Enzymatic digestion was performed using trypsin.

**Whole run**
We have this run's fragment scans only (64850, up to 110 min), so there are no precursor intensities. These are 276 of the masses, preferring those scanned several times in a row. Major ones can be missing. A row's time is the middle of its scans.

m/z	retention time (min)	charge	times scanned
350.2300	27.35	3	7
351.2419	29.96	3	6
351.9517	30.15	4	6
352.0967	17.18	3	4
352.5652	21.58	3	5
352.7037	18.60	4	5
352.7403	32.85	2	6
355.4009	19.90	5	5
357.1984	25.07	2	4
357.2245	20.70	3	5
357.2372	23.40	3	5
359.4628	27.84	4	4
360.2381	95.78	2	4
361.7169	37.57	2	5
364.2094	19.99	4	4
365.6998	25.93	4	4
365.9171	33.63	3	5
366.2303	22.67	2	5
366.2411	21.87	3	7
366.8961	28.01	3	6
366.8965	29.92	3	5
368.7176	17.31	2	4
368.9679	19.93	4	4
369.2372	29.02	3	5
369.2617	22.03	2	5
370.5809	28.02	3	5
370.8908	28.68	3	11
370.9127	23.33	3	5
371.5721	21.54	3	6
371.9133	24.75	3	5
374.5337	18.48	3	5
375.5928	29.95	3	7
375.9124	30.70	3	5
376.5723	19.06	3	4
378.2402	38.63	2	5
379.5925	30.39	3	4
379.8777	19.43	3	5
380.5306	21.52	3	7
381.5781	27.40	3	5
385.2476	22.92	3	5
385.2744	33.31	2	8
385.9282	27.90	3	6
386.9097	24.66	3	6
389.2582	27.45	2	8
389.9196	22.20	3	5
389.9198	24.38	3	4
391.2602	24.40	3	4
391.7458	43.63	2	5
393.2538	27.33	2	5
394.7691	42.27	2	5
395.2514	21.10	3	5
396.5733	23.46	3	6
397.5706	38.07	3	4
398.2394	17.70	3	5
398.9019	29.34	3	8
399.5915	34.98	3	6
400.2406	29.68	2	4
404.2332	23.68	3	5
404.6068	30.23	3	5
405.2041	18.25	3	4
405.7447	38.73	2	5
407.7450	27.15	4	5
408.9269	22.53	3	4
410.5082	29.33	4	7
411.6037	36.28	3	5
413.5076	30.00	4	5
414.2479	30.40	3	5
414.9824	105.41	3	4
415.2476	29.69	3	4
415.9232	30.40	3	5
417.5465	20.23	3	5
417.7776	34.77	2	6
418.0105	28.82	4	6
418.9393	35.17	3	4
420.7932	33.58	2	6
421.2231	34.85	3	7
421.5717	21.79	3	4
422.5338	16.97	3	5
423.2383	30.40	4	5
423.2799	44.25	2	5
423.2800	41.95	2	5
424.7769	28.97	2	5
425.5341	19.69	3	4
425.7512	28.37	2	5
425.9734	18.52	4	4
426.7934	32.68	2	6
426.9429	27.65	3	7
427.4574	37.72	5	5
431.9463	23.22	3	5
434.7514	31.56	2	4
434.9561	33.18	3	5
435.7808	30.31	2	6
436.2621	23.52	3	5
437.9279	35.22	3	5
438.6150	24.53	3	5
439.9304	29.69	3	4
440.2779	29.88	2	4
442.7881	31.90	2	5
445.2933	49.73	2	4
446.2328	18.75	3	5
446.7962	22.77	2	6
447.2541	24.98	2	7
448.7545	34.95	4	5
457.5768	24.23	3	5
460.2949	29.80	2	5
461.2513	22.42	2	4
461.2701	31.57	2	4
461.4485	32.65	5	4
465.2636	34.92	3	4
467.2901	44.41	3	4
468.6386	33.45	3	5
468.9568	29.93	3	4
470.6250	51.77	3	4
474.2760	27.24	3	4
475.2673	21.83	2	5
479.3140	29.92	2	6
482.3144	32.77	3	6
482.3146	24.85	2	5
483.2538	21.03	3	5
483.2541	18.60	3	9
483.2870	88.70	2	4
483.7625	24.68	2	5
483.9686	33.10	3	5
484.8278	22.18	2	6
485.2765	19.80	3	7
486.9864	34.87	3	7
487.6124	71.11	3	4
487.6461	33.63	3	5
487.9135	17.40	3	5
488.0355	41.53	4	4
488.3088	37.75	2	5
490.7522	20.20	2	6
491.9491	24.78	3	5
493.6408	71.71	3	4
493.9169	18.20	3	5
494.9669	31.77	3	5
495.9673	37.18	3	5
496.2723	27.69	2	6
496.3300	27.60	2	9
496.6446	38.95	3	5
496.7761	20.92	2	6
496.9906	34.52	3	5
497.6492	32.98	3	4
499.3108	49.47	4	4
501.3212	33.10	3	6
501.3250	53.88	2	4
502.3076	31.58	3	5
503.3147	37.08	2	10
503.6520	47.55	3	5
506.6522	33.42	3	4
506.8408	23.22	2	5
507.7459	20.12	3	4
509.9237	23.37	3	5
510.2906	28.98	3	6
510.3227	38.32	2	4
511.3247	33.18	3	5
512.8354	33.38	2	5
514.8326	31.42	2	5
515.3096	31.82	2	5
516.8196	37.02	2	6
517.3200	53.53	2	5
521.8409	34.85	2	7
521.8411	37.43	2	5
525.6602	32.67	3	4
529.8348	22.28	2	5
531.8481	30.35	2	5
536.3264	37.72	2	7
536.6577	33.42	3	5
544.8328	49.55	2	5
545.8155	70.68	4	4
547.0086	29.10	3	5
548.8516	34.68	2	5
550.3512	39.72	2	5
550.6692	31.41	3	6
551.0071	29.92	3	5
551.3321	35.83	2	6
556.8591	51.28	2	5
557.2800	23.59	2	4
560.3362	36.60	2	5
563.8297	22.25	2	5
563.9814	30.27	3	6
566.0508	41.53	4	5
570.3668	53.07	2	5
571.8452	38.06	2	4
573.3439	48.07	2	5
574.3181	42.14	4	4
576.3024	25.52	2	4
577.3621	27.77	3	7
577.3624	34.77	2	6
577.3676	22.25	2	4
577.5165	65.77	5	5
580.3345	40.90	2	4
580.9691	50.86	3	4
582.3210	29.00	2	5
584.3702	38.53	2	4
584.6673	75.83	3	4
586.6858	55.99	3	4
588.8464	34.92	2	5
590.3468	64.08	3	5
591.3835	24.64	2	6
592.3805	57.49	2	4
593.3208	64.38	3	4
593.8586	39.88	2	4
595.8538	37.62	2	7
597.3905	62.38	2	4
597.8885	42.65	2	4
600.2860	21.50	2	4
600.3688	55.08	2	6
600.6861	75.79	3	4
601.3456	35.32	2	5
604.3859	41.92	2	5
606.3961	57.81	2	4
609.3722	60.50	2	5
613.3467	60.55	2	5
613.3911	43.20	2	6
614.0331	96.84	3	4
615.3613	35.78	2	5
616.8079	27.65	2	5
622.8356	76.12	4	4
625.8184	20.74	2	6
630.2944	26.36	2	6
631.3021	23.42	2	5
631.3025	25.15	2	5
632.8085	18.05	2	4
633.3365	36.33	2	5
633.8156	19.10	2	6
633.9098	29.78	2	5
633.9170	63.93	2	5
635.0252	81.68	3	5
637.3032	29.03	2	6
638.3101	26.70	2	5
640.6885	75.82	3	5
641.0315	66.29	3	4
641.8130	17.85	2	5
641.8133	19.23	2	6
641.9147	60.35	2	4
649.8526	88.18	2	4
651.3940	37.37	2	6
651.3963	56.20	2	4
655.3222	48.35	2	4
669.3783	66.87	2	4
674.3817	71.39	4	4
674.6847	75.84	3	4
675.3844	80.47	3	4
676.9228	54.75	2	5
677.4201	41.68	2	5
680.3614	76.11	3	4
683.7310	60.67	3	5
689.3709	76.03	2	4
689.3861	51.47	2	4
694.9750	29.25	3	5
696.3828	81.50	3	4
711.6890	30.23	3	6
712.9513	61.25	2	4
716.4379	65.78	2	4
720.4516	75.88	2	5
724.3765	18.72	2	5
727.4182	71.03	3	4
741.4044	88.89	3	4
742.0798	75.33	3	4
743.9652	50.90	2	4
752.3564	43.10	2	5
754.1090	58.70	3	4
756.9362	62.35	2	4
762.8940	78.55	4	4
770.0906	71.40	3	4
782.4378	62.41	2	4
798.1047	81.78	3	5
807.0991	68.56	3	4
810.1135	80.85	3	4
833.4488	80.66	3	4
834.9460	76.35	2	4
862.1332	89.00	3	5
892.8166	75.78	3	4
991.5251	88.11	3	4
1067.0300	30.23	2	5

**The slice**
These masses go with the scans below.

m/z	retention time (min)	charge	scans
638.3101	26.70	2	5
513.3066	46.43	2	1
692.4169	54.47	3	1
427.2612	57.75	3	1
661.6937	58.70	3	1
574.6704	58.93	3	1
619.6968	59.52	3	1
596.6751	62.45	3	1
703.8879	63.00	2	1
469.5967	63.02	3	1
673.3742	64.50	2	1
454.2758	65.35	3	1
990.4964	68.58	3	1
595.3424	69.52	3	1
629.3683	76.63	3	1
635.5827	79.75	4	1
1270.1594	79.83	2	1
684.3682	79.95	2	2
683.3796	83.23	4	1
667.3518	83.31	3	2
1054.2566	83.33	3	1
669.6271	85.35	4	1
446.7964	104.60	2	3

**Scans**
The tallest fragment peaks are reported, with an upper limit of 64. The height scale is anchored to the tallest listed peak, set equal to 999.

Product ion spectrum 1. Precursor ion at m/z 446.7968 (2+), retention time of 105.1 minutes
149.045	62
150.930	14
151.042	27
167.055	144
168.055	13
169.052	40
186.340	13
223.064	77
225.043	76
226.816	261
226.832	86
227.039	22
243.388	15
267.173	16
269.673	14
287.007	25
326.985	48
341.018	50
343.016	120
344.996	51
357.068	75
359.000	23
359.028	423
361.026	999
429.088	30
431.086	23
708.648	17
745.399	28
Peak assignments: -
Interpretation: unidentified

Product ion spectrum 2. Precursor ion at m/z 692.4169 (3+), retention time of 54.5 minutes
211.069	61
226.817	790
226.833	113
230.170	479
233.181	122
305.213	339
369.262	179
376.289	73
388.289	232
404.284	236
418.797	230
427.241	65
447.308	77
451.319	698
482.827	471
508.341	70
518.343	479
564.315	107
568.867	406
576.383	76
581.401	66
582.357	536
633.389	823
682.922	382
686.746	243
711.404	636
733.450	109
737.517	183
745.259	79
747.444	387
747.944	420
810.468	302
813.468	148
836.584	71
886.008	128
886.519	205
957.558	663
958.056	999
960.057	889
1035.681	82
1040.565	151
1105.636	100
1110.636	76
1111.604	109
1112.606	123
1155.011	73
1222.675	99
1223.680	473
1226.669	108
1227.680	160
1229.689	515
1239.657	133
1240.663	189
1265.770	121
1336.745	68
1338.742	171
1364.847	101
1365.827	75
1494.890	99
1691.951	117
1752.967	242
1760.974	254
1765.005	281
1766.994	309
Peak assignments:
- y1 +K[TMTpro], 451.319
- y2 +M, 582.357
- y3 +E, 711.404
- y4 +V, 810.468
- y6 +TE, 1040.565
- y7 +A, 1111.604
- y9 +GA, 1239.657
- b1 +[TMTpro]-K[TMTpro], 737.517
- b1++, 369.262
- b2 +V, 836.584
- b2++, 418.797
- b3++ +G, 447.308
- b4++ +A, 482.827
- b5 +A, 1035.681
- b5++, 518.343
- b6++ +T, 568.867
- b7 +E, 1265.770
- b7++, 633.389
- b8 +V, 1364.847
- b8++, 682.922
- b9++ +E, 747.444
- precursor-NH3+++, 686.746
- tag ion, 305.213
- b9++ 13C, 747.944
- y7 13C, 1112.606
- y9 13C, 1240.663
Interpretation: [TMTpro]-K[TMTpro]VGAATEVEMK[TMTpro] (0.99)

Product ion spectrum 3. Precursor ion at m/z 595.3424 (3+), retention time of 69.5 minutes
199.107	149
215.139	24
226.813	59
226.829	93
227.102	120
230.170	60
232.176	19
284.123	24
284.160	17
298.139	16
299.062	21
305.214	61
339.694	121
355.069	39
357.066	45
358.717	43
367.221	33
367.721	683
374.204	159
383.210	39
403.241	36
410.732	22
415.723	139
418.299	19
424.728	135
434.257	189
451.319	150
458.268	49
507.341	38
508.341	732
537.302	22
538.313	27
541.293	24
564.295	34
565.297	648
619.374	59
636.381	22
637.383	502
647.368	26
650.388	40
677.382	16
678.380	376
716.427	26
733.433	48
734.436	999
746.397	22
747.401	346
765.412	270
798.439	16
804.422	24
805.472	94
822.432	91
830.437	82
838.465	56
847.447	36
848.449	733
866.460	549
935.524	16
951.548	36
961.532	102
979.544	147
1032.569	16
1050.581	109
Peak assignments:
- y1 +K[TMTpro], 451.319
- y2 +G, 508.341
- y3 +E, 637.383
- y4 +P, 734.436
- y4++, 367.721
- y5 +A, 805.472
- y5++, 403.241
- b1 +[TMTpro]-E, 434.257
- b2 +M, 565.297
- b3 +L, 678.380
- b4 +S, 765.412
- b5 +T, 866.460
- b6 +L, 979.544
- b7 +A, 1050.581
- y3-H2O, 619.374
- y4-H2O, 716.427
- y4-H2O++, 358.717
- b4-H2O, 747.401
- b5-H2O, 848.449
- b6-H2O, 961.532
- b7-H2O, 1032.569
- a2, 537.302
- a3, 650.388
- a5, 838.465
- a6, 951.548
- PE-CO internal, 199.107
- TL internal, 215.139
- PE internal, 227.102
- PEG internal, 284.123
- APE internal, 298.139
- tag ion, 305.214
Interpretation: [TMTpro]-EMLSTLAPEGK[TMTpro] (0.99)

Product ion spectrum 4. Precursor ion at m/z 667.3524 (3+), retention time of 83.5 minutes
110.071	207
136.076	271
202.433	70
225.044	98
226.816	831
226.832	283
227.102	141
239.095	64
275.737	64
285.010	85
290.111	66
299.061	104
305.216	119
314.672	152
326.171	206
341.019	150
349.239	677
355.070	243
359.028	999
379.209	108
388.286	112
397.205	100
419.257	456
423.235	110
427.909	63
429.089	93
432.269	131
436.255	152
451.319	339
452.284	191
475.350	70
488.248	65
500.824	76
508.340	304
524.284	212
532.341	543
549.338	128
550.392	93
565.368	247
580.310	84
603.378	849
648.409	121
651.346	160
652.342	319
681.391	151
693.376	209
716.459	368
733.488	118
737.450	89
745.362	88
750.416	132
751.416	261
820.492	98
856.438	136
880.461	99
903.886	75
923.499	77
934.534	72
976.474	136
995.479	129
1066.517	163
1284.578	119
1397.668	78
Peak assignments:
- y3 +FTR, 423.235
- y4 +T, 524.284
- y5 +Q, 652.342
- y6 +V, 751.416
- y7 +E, 880.461
- y8 +D, 995.479
- y9 +A, 1066.517
- y10 +W[Dioxidation], 1284.578
- y11 +I, 1397.668
- b1 +[TMTpro]-N, 419.257
- b2 +I, 532.341
- b3 +A, 603.378
- b4 +I, 716.459
- b5 +W[Dioxidation], 934.534
- tag ion, 305.216
Interpretation: [TMTpro]-NIAIW[Dioxidation]ADEVQTFTR (0.90)

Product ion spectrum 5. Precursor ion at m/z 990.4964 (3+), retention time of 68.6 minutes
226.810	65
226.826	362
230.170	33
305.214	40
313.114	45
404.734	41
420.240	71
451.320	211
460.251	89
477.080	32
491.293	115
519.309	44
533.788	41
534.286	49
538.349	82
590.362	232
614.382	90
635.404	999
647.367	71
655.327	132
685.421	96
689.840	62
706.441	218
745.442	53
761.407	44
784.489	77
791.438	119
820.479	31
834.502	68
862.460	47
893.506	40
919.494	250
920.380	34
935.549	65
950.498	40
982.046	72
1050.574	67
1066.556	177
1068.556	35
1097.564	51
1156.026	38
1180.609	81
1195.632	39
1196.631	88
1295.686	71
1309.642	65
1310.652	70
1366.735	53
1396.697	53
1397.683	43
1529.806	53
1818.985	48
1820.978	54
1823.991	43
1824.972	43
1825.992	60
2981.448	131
Peak assignments:
- y1 +K[TMTpro], 451.320
- y2 +S, 538.349
- y3 +P, 635.404
- y4 +A, 706.441
- y6 +GA, 834.502
- y7 +T, 935.549
- y8 +D, 1050.574
- b1 +[TMTpro]-W, 491.293
- b2 +V, 590.362
- b4 +SN, 791.438
- b5 +Q, 919.494
- b6 +F, 1066.556
- b7 +N, 1180.609
- b8 +E, 1309.642
- tag ion, 305.214
- b8 13C, 1310.652
Interpretation: [TMTpro]-WVSNQFNESYSSSVDTGAAPSK[TMTpro] (0.99)
Apparently also in the isolation window: [TMTpro]-DVQNTSFVVAYK[TMTpro] (2+), giving b2 519.309, y2 614.382, b3 647.367, y3 685.421, b4 761.407, y4 784.489, b5 862.460, b8 1195.632

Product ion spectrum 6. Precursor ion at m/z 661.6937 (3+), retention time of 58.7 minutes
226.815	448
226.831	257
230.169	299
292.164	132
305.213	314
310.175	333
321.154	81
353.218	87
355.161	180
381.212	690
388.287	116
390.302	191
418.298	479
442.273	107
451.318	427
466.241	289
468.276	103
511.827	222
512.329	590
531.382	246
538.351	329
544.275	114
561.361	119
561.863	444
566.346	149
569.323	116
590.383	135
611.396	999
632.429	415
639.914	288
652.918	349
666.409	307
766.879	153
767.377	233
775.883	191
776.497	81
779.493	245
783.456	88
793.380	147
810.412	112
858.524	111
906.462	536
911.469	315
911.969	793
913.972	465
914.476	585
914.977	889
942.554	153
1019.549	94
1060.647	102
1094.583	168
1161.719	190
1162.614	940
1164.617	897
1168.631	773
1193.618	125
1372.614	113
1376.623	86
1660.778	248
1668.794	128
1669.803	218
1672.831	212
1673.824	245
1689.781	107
Peak assignments:
- y1 +K[TMTpro], 451.318
- y2 +D, 566.346
- y4 +DE, 810.412
- b1 +[TMTpro]-Y, 468.276
- b2 +T, 569.323
- b4 +IT, 783.456
- b10++, 766.879
- y4-NH3, 793.380
- tag ion, 305.213
- b10++ 13C, 767.377
Interpretation: [TMTpro]-YTITFSRDEDK[TMTpro] (0.90)

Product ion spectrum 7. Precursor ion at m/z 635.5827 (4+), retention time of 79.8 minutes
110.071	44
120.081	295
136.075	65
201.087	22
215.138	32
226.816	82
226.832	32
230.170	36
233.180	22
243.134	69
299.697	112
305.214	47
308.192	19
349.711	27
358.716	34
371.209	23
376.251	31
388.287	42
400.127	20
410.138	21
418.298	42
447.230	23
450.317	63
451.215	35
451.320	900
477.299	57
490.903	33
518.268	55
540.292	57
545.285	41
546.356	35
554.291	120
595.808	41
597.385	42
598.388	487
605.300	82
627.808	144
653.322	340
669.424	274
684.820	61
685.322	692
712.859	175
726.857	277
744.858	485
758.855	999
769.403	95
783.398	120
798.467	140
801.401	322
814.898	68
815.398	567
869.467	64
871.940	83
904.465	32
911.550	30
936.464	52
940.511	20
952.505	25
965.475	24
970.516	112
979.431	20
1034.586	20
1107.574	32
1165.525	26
Peak assignments:
- y4, 447.230
- y5 +A, 518.268
- y6 +S, 605.300
- y9 +ENM, 979.431
- y11 +SV, 1165.525
- b1 +[TMTpro]-L, 418.298
- b2 +Q, 546.356
- b7, 1034.586
- y14-NH3++, 744.858
- tag ion, 305.214
Interpretation: [TMTpro]-LQSTVSNIQVSVENMSAANSR (0.90)

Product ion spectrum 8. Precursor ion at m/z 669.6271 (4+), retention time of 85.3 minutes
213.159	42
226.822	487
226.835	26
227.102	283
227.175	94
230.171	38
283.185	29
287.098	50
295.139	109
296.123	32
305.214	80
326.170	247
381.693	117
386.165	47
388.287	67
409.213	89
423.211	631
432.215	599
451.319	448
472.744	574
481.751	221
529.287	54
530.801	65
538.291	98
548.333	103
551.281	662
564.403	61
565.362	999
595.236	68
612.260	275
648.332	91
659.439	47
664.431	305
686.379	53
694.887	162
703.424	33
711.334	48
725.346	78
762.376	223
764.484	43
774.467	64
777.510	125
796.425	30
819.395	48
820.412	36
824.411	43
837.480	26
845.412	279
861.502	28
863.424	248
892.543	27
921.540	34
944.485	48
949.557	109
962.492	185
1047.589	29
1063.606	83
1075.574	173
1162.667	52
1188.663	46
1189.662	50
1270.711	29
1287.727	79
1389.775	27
Peak assignments:
- y1 +K[TMTpro], 451.319
- y2 +N, 565.362
- y2++, 283.185
- y3 +V, 664.431
- y4 +L, 777.510
- y5 +D, 892.543
- y6 +G, 949.557
- y7 +N, 1063.606
- y8 +V, 1162.667
- y10++ +PE, 694.887
- b2 +[TMTpro]-MD, 551.281
- b3 +P, 648.332
- b4 +N, 762.376
- b5 +T, 863.424
- b6 +V, 962.492
- b7 +L, 1075.574
- b8 +I, 1188.663
- b9 +V, 1287.727
- y2-NH3, 548.333
- y10-NH3++, 686.379
- b5-H2O, 845.412
- b6-H2O, 944.485
- b9-NH3, 1270.711
- VL internal, 213.159
- PE internal, 227.102
- LI internal, 227.175
- NGD internal, 287.098
- VPE internal, 326.170
- VNGD internal, 386.165
- PEVNGD internal, 612.260
- tag ion, 305.214
- b8 13C, 1189.662
Interpretation: [TMTpro]-MDPNTVLIVPEVNGDLVNK[TMTpro] (0.99)

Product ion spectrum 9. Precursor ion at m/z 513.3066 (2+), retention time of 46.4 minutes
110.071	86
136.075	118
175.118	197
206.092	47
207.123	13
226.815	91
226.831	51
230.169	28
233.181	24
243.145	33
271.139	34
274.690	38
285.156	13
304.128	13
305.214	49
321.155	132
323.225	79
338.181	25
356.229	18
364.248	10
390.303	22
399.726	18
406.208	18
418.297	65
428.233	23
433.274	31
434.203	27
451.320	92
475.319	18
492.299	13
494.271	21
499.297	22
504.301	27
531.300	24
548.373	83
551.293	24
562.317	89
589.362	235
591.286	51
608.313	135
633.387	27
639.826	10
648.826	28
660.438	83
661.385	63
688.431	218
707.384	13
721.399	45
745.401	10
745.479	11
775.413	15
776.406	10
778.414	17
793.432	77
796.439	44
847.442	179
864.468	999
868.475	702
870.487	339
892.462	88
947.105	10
Peak assignments:
- y1 +R, 175.118
- y2 +Y, 338.181
- y4 +GV, 494.271
- y5 +G, 551.293
- y6 +G, 608.313
- b1 +[TMTpro]-L, 418.297
- b2 +G, 475.319
- b4 +GG, 589.362
- b5 +V, 688.431
- y2-NH3, 321.155
- y6-NH3, 591.286
- a1, 390.303
- a5, 660.438
- precursor-H2O++, 504.301
- GGGV internal, 271.139
- Y immonium, 136.075
- tag ion, 305.214
Interpretation: [TMTpro]-LGGGVYR (0.99)

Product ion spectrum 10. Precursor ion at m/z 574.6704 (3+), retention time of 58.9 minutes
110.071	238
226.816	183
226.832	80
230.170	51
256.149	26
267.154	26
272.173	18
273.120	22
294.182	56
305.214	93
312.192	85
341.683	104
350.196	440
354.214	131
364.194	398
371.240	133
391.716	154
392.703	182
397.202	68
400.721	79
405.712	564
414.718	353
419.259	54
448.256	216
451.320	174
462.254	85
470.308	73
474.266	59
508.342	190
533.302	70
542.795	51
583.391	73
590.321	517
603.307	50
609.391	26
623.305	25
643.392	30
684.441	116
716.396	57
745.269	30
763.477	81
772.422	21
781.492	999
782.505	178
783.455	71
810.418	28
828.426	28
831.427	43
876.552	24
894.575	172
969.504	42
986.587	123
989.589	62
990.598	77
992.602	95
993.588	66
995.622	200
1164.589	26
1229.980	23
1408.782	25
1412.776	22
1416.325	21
Peak assignments:
- y3 +PVR, 371.240
- y4 +V, 470.308
- y5 +L, 583.391
- y6 +T, 684.441
- y7 +P, 781.492
- y8 +L, 894.575
- y9 +T, 995.622
- b1 +[TMTpro]-N, 419.259
- b2 +N, 533.302
- b3 +G, 590.321
- b4++ +H, 364.194
- b5 +T, 828.426
- b5++, 414.718
- y3-NH3, 354.214
- y7-H2O, 763.477
- b5-H2O, 810.418
- b5-H2O++, 405.712
- b6-H2O++, 462.254
- b11-NH3++, 716.396
- TLP-H2O internal, 294.182
- TLP internal, 312.192
- H immonium, 110.071
- tag ion, 305.214
Interpretation: [TMTpro]-NNGHTLPTLVPVR (0.99)

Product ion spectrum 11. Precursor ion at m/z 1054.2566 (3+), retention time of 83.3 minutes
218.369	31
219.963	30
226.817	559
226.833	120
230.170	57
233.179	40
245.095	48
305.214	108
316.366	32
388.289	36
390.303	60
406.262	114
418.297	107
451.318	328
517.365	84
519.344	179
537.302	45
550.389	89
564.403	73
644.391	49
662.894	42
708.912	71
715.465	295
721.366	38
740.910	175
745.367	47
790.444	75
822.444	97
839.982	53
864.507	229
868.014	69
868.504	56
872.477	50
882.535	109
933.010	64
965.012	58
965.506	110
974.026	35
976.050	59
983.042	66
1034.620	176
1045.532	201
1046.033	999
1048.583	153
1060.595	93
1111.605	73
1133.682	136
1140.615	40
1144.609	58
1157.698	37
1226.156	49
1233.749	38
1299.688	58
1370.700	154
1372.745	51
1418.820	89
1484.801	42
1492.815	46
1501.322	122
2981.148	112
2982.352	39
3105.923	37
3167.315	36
Peak assignments:
- y1 +K[TMTpro], 451.318
- y2 +V, 550.389
- y5 +GQE, 864.507
- y7 +GI, 1034.620
- y8 +V, 1133.682
- y11 +GEV, 1418.820
- y15++, 974.026
- b1 +[TMTpro]-T, 406.262
- b2 +I, 519.344
- b4 +PV, 715.465
- b8, 1157.698
- b11++ +GHE, 740.910
- b12++ +Y, 822.444
- b15++ +VGE, 965.012
- y15-NH3++, 965.506
- precursor-NH3+++, 1048.583
- tag ion, 305.214
Interpretation: [TMTpro]-TIPVPM[Oxidation]VVGHEYVGEVVGIGQEVK[TMTpro] (0.99)

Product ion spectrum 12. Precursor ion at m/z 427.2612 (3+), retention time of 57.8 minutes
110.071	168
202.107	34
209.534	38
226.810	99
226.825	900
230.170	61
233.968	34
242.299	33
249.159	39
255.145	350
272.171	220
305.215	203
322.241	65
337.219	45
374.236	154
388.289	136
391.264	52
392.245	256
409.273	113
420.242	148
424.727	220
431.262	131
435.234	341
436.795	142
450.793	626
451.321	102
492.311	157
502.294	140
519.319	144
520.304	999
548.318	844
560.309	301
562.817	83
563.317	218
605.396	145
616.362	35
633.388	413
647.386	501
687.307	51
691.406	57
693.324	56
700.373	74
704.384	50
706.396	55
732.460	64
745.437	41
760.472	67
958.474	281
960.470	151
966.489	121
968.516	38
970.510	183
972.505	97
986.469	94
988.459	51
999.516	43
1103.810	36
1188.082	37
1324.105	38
Peak assignments:
- y2 +PR, 272.171
- y3 +Y, 435.234
- y4 +I, 548.318
- y5 +V, 647.386
- y6 +I, 760.472
- b1 +[TMTpro]-S, 392.245
- b2 +Q, 520.304
- b3 +I, 633.388
- b4 +V, 732.460
- y2-NH3, 255.145
- b2-H2O, 502.294
- b3-NH3, 616.362
- a2, 492.311
- a3, 605.396
- tag ion, 305.215
Interpretation: [TMTpro]-SQIVIYPR (0.99)

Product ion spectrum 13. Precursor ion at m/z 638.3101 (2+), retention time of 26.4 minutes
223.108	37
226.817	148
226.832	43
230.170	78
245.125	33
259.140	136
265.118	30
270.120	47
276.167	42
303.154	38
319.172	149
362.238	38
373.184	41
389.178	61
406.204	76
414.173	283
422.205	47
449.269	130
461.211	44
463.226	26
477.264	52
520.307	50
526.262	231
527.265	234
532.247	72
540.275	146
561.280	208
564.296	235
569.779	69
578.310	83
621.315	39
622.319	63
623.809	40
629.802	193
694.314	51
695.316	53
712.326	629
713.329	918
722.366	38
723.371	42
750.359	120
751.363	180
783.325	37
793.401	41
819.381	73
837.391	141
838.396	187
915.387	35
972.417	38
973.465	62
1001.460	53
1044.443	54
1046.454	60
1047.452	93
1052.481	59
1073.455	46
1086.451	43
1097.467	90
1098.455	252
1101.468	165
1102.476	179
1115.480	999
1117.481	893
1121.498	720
Peak assignments:
- y2 +TR, 276.167
- y4 +SY, 526.262
- y6 +GE, 712.326
- b1 +[TMTpro]-G, 362.238
- b2 +S, 449.269
- b3 +D, 564.296
- b4 +G, 621.315
- b5 +E, 750.359
- b6 +S, 837.391
- y2-NH3, 259.140
- y3-NH3, 422.205
- y6-H2O, 694.314
- b6-H2O, 819.381
- a5, 722.366
- precursor-NH3++, 629.802
Interpretation: [TMTpro]-GSDGESYTR (0.99)

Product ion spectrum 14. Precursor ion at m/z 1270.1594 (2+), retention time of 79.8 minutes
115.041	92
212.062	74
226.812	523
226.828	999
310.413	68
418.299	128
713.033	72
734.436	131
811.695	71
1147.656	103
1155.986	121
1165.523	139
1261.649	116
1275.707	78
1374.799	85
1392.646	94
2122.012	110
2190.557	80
Peak assignments:
- y11, 1165.523
- y13 +QV, 1392.646
- y20, 2122.012
- b1 +[TMTpro]-L, 418.299
- b4 +QST, 734.436
- b8, 1147.656
- b9 +Q, 1275.707
- b10 +V, 1374.799
- precursor-NH3++, 1261.649
Interpretation: [TMTpro]-LQSTVSNIQVSVENMSAANSR (0.90)

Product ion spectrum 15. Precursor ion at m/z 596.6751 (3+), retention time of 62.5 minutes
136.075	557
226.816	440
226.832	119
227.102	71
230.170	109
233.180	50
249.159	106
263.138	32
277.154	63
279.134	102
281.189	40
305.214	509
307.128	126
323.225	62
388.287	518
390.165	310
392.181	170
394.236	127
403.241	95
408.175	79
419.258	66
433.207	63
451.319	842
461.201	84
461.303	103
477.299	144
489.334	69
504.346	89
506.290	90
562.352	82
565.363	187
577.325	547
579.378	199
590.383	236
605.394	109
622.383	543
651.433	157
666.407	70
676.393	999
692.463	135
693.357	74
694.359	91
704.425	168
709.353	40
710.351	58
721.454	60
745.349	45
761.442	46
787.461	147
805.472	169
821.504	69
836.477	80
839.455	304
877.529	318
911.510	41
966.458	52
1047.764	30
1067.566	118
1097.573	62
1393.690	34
Peak assignments:
- y1 +K[TMTpro], 451.319
- y2 +N, 565.363
- y3 +G, 622.383
- y4 +V, 721.454
- y5 +D, 836.477
- b1 +[TMTpro]-N, 419.258
- b2 +S, 506.290
- b3 +A, 577.325
- b4 +V, 676.393
- b5 +Y, 839.455
- b7 +LD, 1067.566
- y4-NH3, 704.425
- YL-CO internal, 249.159
- VY internal, 263.138
- YL internal, 277.154
- YLD internal, 392.181
- Y immonium, 136.075
- tag ion, 305.214
Interpretation: [TMTpro]-NSAVYLDVGNK[TMTpro] (0.99)

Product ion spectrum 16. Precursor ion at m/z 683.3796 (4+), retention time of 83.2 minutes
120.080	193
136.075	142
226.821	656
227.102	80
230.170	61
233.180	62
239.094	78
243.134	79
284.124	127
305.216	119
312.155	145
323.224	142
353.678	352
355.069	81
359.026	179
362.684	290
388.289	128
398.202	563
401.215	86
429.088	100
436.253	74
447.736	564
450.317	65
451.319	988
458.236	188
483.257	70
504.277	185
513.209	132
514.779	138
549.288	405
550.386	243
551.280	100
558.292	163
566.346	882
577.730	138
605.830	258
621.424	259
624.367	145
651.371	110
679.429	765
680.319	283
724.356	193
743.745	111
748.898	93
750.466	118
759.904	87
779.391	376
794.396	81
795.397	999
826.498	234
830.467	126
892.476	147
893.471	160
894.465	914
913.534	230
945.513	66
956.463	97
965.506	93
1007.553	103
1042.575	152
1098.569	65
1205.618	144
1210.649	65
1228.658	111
Peak assignments:
- y1 +K[TMTpro], 451.319
- y2 +V, 550.386
- y3 +A, 621.424
- y4 +E, 750.466
- b1 +[TMTpro]-M, 436.253
- b4++ +HLD, 401.215
- b5++ +N, 458.236
- b6++ +I, 514.779
- b7++ +S, 558.292
- b8 +L, 1228.658
- y10-NH3++, 651.371
- b7-H2O++, 549.288
- b8-H2O, 1210.649
- b8-H2O++, 605.830
- PEG internal, 284.124
- tag ion, 305.216
Interpretation: [TMTpro]-MHLDNISLPSTPEGALEAVK[TMTpro] (0.99)
Apparently also in the isolation window: [TMTpro]-GM[Oxidation]ASGAVIESFLDK[TMTpro] (3+), giving y2 566.346, y3 679.429, b5 724.356, b6 795.397, y4 826.498, b7 894.465, y5 913.534, b8 1007.553, y6 1042.575

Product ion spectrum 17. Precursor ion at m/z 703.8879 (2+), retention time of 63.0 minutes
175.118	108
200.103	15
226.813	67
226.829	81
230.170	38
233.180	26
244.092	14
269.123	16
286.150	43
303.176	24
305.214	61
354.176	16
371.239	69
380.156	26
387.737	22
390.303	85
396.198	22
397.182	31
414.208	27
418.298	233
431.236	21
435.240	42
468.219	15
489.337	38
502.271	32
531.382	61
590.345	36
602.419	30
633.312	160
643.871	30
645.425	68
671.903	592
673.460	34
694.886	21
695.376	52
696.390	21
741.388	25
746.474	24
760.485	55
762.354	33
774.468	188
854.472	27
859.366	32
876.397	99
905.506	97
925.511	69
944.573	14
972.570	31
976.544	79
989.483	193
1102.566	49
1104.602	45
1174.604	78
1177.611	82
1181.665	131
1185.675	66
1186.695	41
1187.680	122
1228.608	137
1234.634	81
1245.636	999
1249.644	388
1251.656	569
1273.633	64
Peak assignments:
- y1 +R, 175.118
- y2 +Q, 303.176
- y3 +Q, 431.236
- y4 +A, 502.271
- y5 +M, 633.312
- y6 +E, 762.354
- y7 +N, 876.397
- y8 +L, 989.483
- b1 +[TMTpro]-L, 418.298
- b2 +L, 531.382
- b3 +N, 645.425
- b4 +E, 774.468
- b5 +M, 905.506
- b6 +A, 976.544
- b7 +Q, 1104.602
- y2-NH3, 286.150
- y3-NH3, 414.208
- y7-NH3, 859.366
- a1, 390.303
- a4, 746.474
- precursor-H2O++, 694.886
- precursor-NH3++, 695.376
- tag ion, 305.214
Interpretation: [TMTpro]-LLNEMAQQR (0.99)
Apparently also in the isolation window: [TMTpro]-IALASPDM[Oxidation]IR (2+), giving y3 435.240, b2 489.337, b3 602.419, b4 673.460, b5 760.485, b7 972.570

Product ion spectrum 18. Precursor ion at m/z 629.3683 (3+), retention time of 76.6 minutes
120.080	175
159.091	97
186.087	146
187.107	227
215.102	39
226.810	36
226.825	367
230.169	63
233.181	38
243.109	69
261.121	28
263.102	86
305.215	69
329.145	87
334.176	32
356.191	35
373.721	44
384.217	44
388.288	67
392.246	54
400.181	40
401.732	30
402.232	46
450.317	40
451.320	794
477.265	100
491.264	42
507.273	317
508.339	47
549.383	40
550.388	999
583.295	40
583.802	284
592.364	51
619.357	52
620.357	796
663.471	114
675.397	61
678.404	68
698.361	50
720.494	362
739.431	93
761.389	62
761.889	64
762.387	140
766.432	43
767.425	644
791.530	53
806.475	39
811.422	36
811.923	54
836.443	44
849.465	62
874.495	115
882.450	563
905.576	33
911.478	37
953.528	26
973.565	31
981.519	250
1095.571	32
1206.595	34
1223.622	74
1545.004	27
Peak assignments: -
Interpretation: no peptide assigned

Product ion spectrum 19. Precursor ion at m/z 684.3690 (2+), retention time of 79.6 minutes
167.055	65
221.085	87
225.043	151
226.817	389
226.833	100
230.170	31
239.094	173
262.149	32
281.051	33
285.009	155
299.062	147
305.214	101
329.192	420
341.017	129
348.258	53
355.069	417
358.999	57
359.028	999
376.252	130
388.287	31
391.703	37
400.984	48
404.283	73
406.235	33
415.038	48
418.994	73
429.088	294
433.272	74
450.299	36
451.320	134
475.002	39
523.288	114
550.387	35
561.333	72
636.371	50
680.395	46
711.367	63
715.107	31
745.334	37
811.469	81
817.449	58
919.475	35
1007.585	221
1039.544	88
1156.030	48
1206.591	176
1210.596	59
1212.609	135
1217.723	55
Peak assignments:
- y3 +GPR, 329.192
- b1 +[TMTpro]-V, 404.283
- b3 +FE, 680.395
- b6 +LMD, 1039.544
- tag ion, 305.214
Interpretation: [TMTpro]-VFELMDGPR (0.85)

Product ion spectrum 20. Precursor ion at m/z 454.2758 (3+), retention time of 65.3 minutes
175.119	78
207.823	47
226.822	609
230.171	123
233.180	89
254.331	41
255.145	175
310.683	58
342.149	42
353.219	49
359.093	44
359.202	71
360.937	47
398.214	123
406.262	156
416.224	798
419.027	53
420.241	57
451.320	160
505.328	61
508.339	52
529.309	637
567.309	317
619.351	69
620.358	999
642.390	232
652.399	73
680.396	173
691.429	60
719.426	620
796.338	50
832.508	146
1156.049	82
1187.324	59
Peak assignments:
- y1 +R, 175.119
- y3 +SP, 359.202
- y4 +G, 416.224
- y5 +I, 529.309
- y6 +L, 642.390
- b1 +[TMTpro]-T, 406.262
- b2 +V, 505.328
- b3 +D, 620.358
- b4 +V, 719.426
- b5 +L, 832.508
- y2-NH3, 255.145
- y4-H2O, 398.214
- a4, 691.429
Interpretation: [TMTpro]-TVDVLIGSPR (0.99)

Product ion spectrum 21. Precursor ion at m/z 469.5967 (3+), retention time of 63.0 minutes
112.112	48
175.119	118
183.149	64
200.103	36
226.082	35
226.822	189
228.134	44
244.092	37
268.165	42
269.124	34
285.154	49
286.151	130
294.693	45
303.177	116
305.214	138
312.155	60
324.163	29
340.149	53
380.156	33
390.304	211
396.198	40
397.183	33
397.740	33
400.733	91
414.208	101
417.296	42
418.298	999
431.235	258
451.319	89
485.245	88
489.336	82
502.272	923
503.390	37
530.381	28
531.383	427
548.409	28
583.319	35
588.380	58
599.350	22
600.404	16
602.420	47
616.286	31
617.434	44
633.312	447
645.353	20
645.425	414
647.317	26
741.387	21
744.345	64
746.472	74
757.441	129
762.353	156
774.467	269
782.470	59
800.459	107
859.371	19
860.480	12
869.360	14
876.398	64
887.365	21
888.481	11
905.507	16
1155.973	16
The same neutral mass as scan 17, in a different charge state and at about the same time. Recurring here: scan 17's b5, y1, y2, y3, y4, y5, y6 and y7.
Peak assignments:
- y1 +R, 175.119
- y2 +Q, 303.177
- y3 +Q, 431.235
- y4 +A, 502.272
- y5 +M, 633.312
- y6 +E, 762.353
- y7 +N, 876.398
- b1 +[TMTpro]-L, 418.298
- b2 +L, 531.383
- b3 +N, 645.425
- b4 +E, 774.467
- b5 +M, 905.507
- y2-NH3, 286.151
- y3-NH3, 414.208
- y4-NH3, 485.245
- y5-NH3, 616.286
- y6-H2O, 744.345
- y7-NH3, 859.371
- b4-NH3, 757.441
- b5-NH3, 888.481
- a1, 390.304
- a2, 503.390
- a3, 617.434
- a4, 746.472
- AQ internal, 200.103
- NE-H2O internal, 226.082
- LN internal, 228.134
- NE internal, 244.092
- tag ion, 305.214
Interpretation: [TMTpro]-LLNEMAQQR (0.99)

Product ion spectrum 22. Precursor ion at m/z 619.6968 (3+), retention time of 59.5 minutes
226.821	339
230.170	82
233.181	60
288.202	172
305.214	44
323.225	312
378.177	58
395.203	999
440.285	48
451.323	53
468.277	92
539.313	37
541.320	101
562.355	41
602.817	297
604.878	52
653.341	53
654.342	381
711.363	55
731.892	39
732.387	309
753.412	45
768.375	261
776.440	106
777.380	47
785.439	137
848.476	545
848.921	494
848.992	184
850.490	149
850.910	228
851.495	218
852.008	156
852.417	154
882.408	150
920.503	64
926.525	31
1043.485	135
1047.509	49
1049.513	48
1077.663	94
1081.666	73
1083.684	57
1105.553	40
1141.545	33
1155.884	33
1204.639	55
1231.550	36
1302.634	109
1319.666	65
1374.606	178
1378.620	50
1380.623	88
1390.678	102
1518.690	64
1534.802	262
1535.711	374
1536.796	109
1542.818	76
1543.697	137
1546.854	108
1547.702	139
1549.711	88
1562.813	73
Peak assignments:
- y2 +LR, 288.202
- y6++, 541.320
- b3 +[TMTpro]-GVT, 562.355
- b5 +VD, 776.440
- b6++ +K[TMTpro], 604.878
- b9++ +MTE, 785.439
- tag ion, 305.214
Interpretation: [TMTpro]-GVTVDK[TMTpro]MTELR (0.90)

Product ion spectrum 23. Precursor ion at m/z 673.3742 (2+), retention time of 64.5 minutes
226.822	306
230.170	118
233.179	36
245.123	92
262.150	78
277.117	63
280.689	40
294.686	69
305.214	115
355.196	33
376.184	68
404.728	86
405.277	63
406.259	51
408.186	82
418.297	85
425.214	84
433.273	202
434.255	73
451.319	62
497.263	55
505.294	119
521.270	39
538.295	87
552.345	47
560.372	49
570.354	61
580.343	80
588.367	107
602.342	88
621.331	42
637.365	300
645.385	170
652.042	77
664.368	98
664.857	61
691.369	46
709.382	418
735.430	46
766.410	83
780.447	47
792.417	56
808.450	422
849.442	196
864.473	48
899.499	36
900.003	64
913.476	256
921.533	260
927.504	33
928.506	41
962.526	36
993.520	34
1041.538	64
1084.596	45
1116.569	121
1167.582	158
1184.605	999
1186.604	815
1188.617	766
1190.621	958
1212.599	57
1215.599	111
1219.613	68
Peak assignments:
- y2 +SR, 262.150
- y3 +Y, 425.214
- y4 +L, 538.295
- y5 +V, 637.365
- y6 +E, 766.410
- y7 +F, 913.476
- b1 +[TMTpro]-Q, 433.273
- b2 +F, 580.343
- b3 +E, 709.382
- b4 +V, 808.450
- b5 +L, 921.533
- b6 +Y, 1084.596
- y2-NH3, 245.123
- y3-NH3, 408.186
- y4-NH3, 521.270
- b3-H2O, 691.369
- a1, 405.277
- a2, 552.345
- precursor-H2O++, 664.368
- precursor-NH3++, 664.857
- FEV internal, 376.184
- tag ion, 305.214
Interpretation: [TMTpro]-QFEVLYSR (0.99)

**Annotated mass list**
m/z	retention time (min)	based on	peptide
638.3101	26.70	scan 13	[TMTpro]-GSDGESYTR
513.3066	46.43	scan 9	[TMTpro]-LGGGVYR
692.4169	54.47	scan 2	[TMTpro]-K[TMTpro]VGAATEVEMK[TMTpro]
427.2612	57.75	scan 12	[TMTpro]-SQIVIYPR
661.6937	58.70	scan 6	[TMTpro]-YTITFSRDEDK[TMTpro]
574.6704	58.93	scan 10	[TMTpro]-NNGHTLPTLVPVR
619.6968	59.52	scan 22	[TMTpro]-GVTVDK[TMTpro]MTELR
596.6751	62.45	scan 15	[TMTpro]-NSAVYLDVGNK[TMTpro]
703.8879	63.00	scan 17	[TMTpro]-LLNEMAQQR
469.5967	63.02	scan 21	[TMTpro]-LLNEMAQQR
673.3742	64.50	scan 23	[TMTpro]-QFEVLYSR
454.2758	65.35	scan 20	[TMTpro]-TVDVLIGSPR
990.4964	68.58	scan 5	[TMTpro]-WVSNQFNESYSSSVDTGAAPSK[TMTpro]
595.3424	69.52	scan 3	[TMTpro]-EMLSTLAPEGK[TMTpro]
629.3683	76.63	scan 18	unknown
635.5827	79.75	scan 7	[TMTpro]-LQSTVSNIQVSVENMSAANSR
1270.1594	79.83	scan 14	[TMTpro]-LQSTVSNIQVSVENMSAANSR
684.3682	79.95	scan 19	[TMTpro]-VFELMDGPR
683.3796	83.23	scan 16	[TMTpro]-MHLDNISLPSTPEGALEAVK[TMTpro]
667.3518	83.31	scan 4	[TMTpro]-NIAIW[Dioxidation]ADEVQTFTR
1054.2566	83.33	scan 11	[TMTpro]-TIPVPM[Oxidation]VVGHEYVGEVVGIGQEVK[TMTpro]
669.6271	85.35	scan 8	[TMTpro]-MDPNTVLIVPEVNGDLVNK[TMTpro]
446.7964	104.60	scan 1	unknown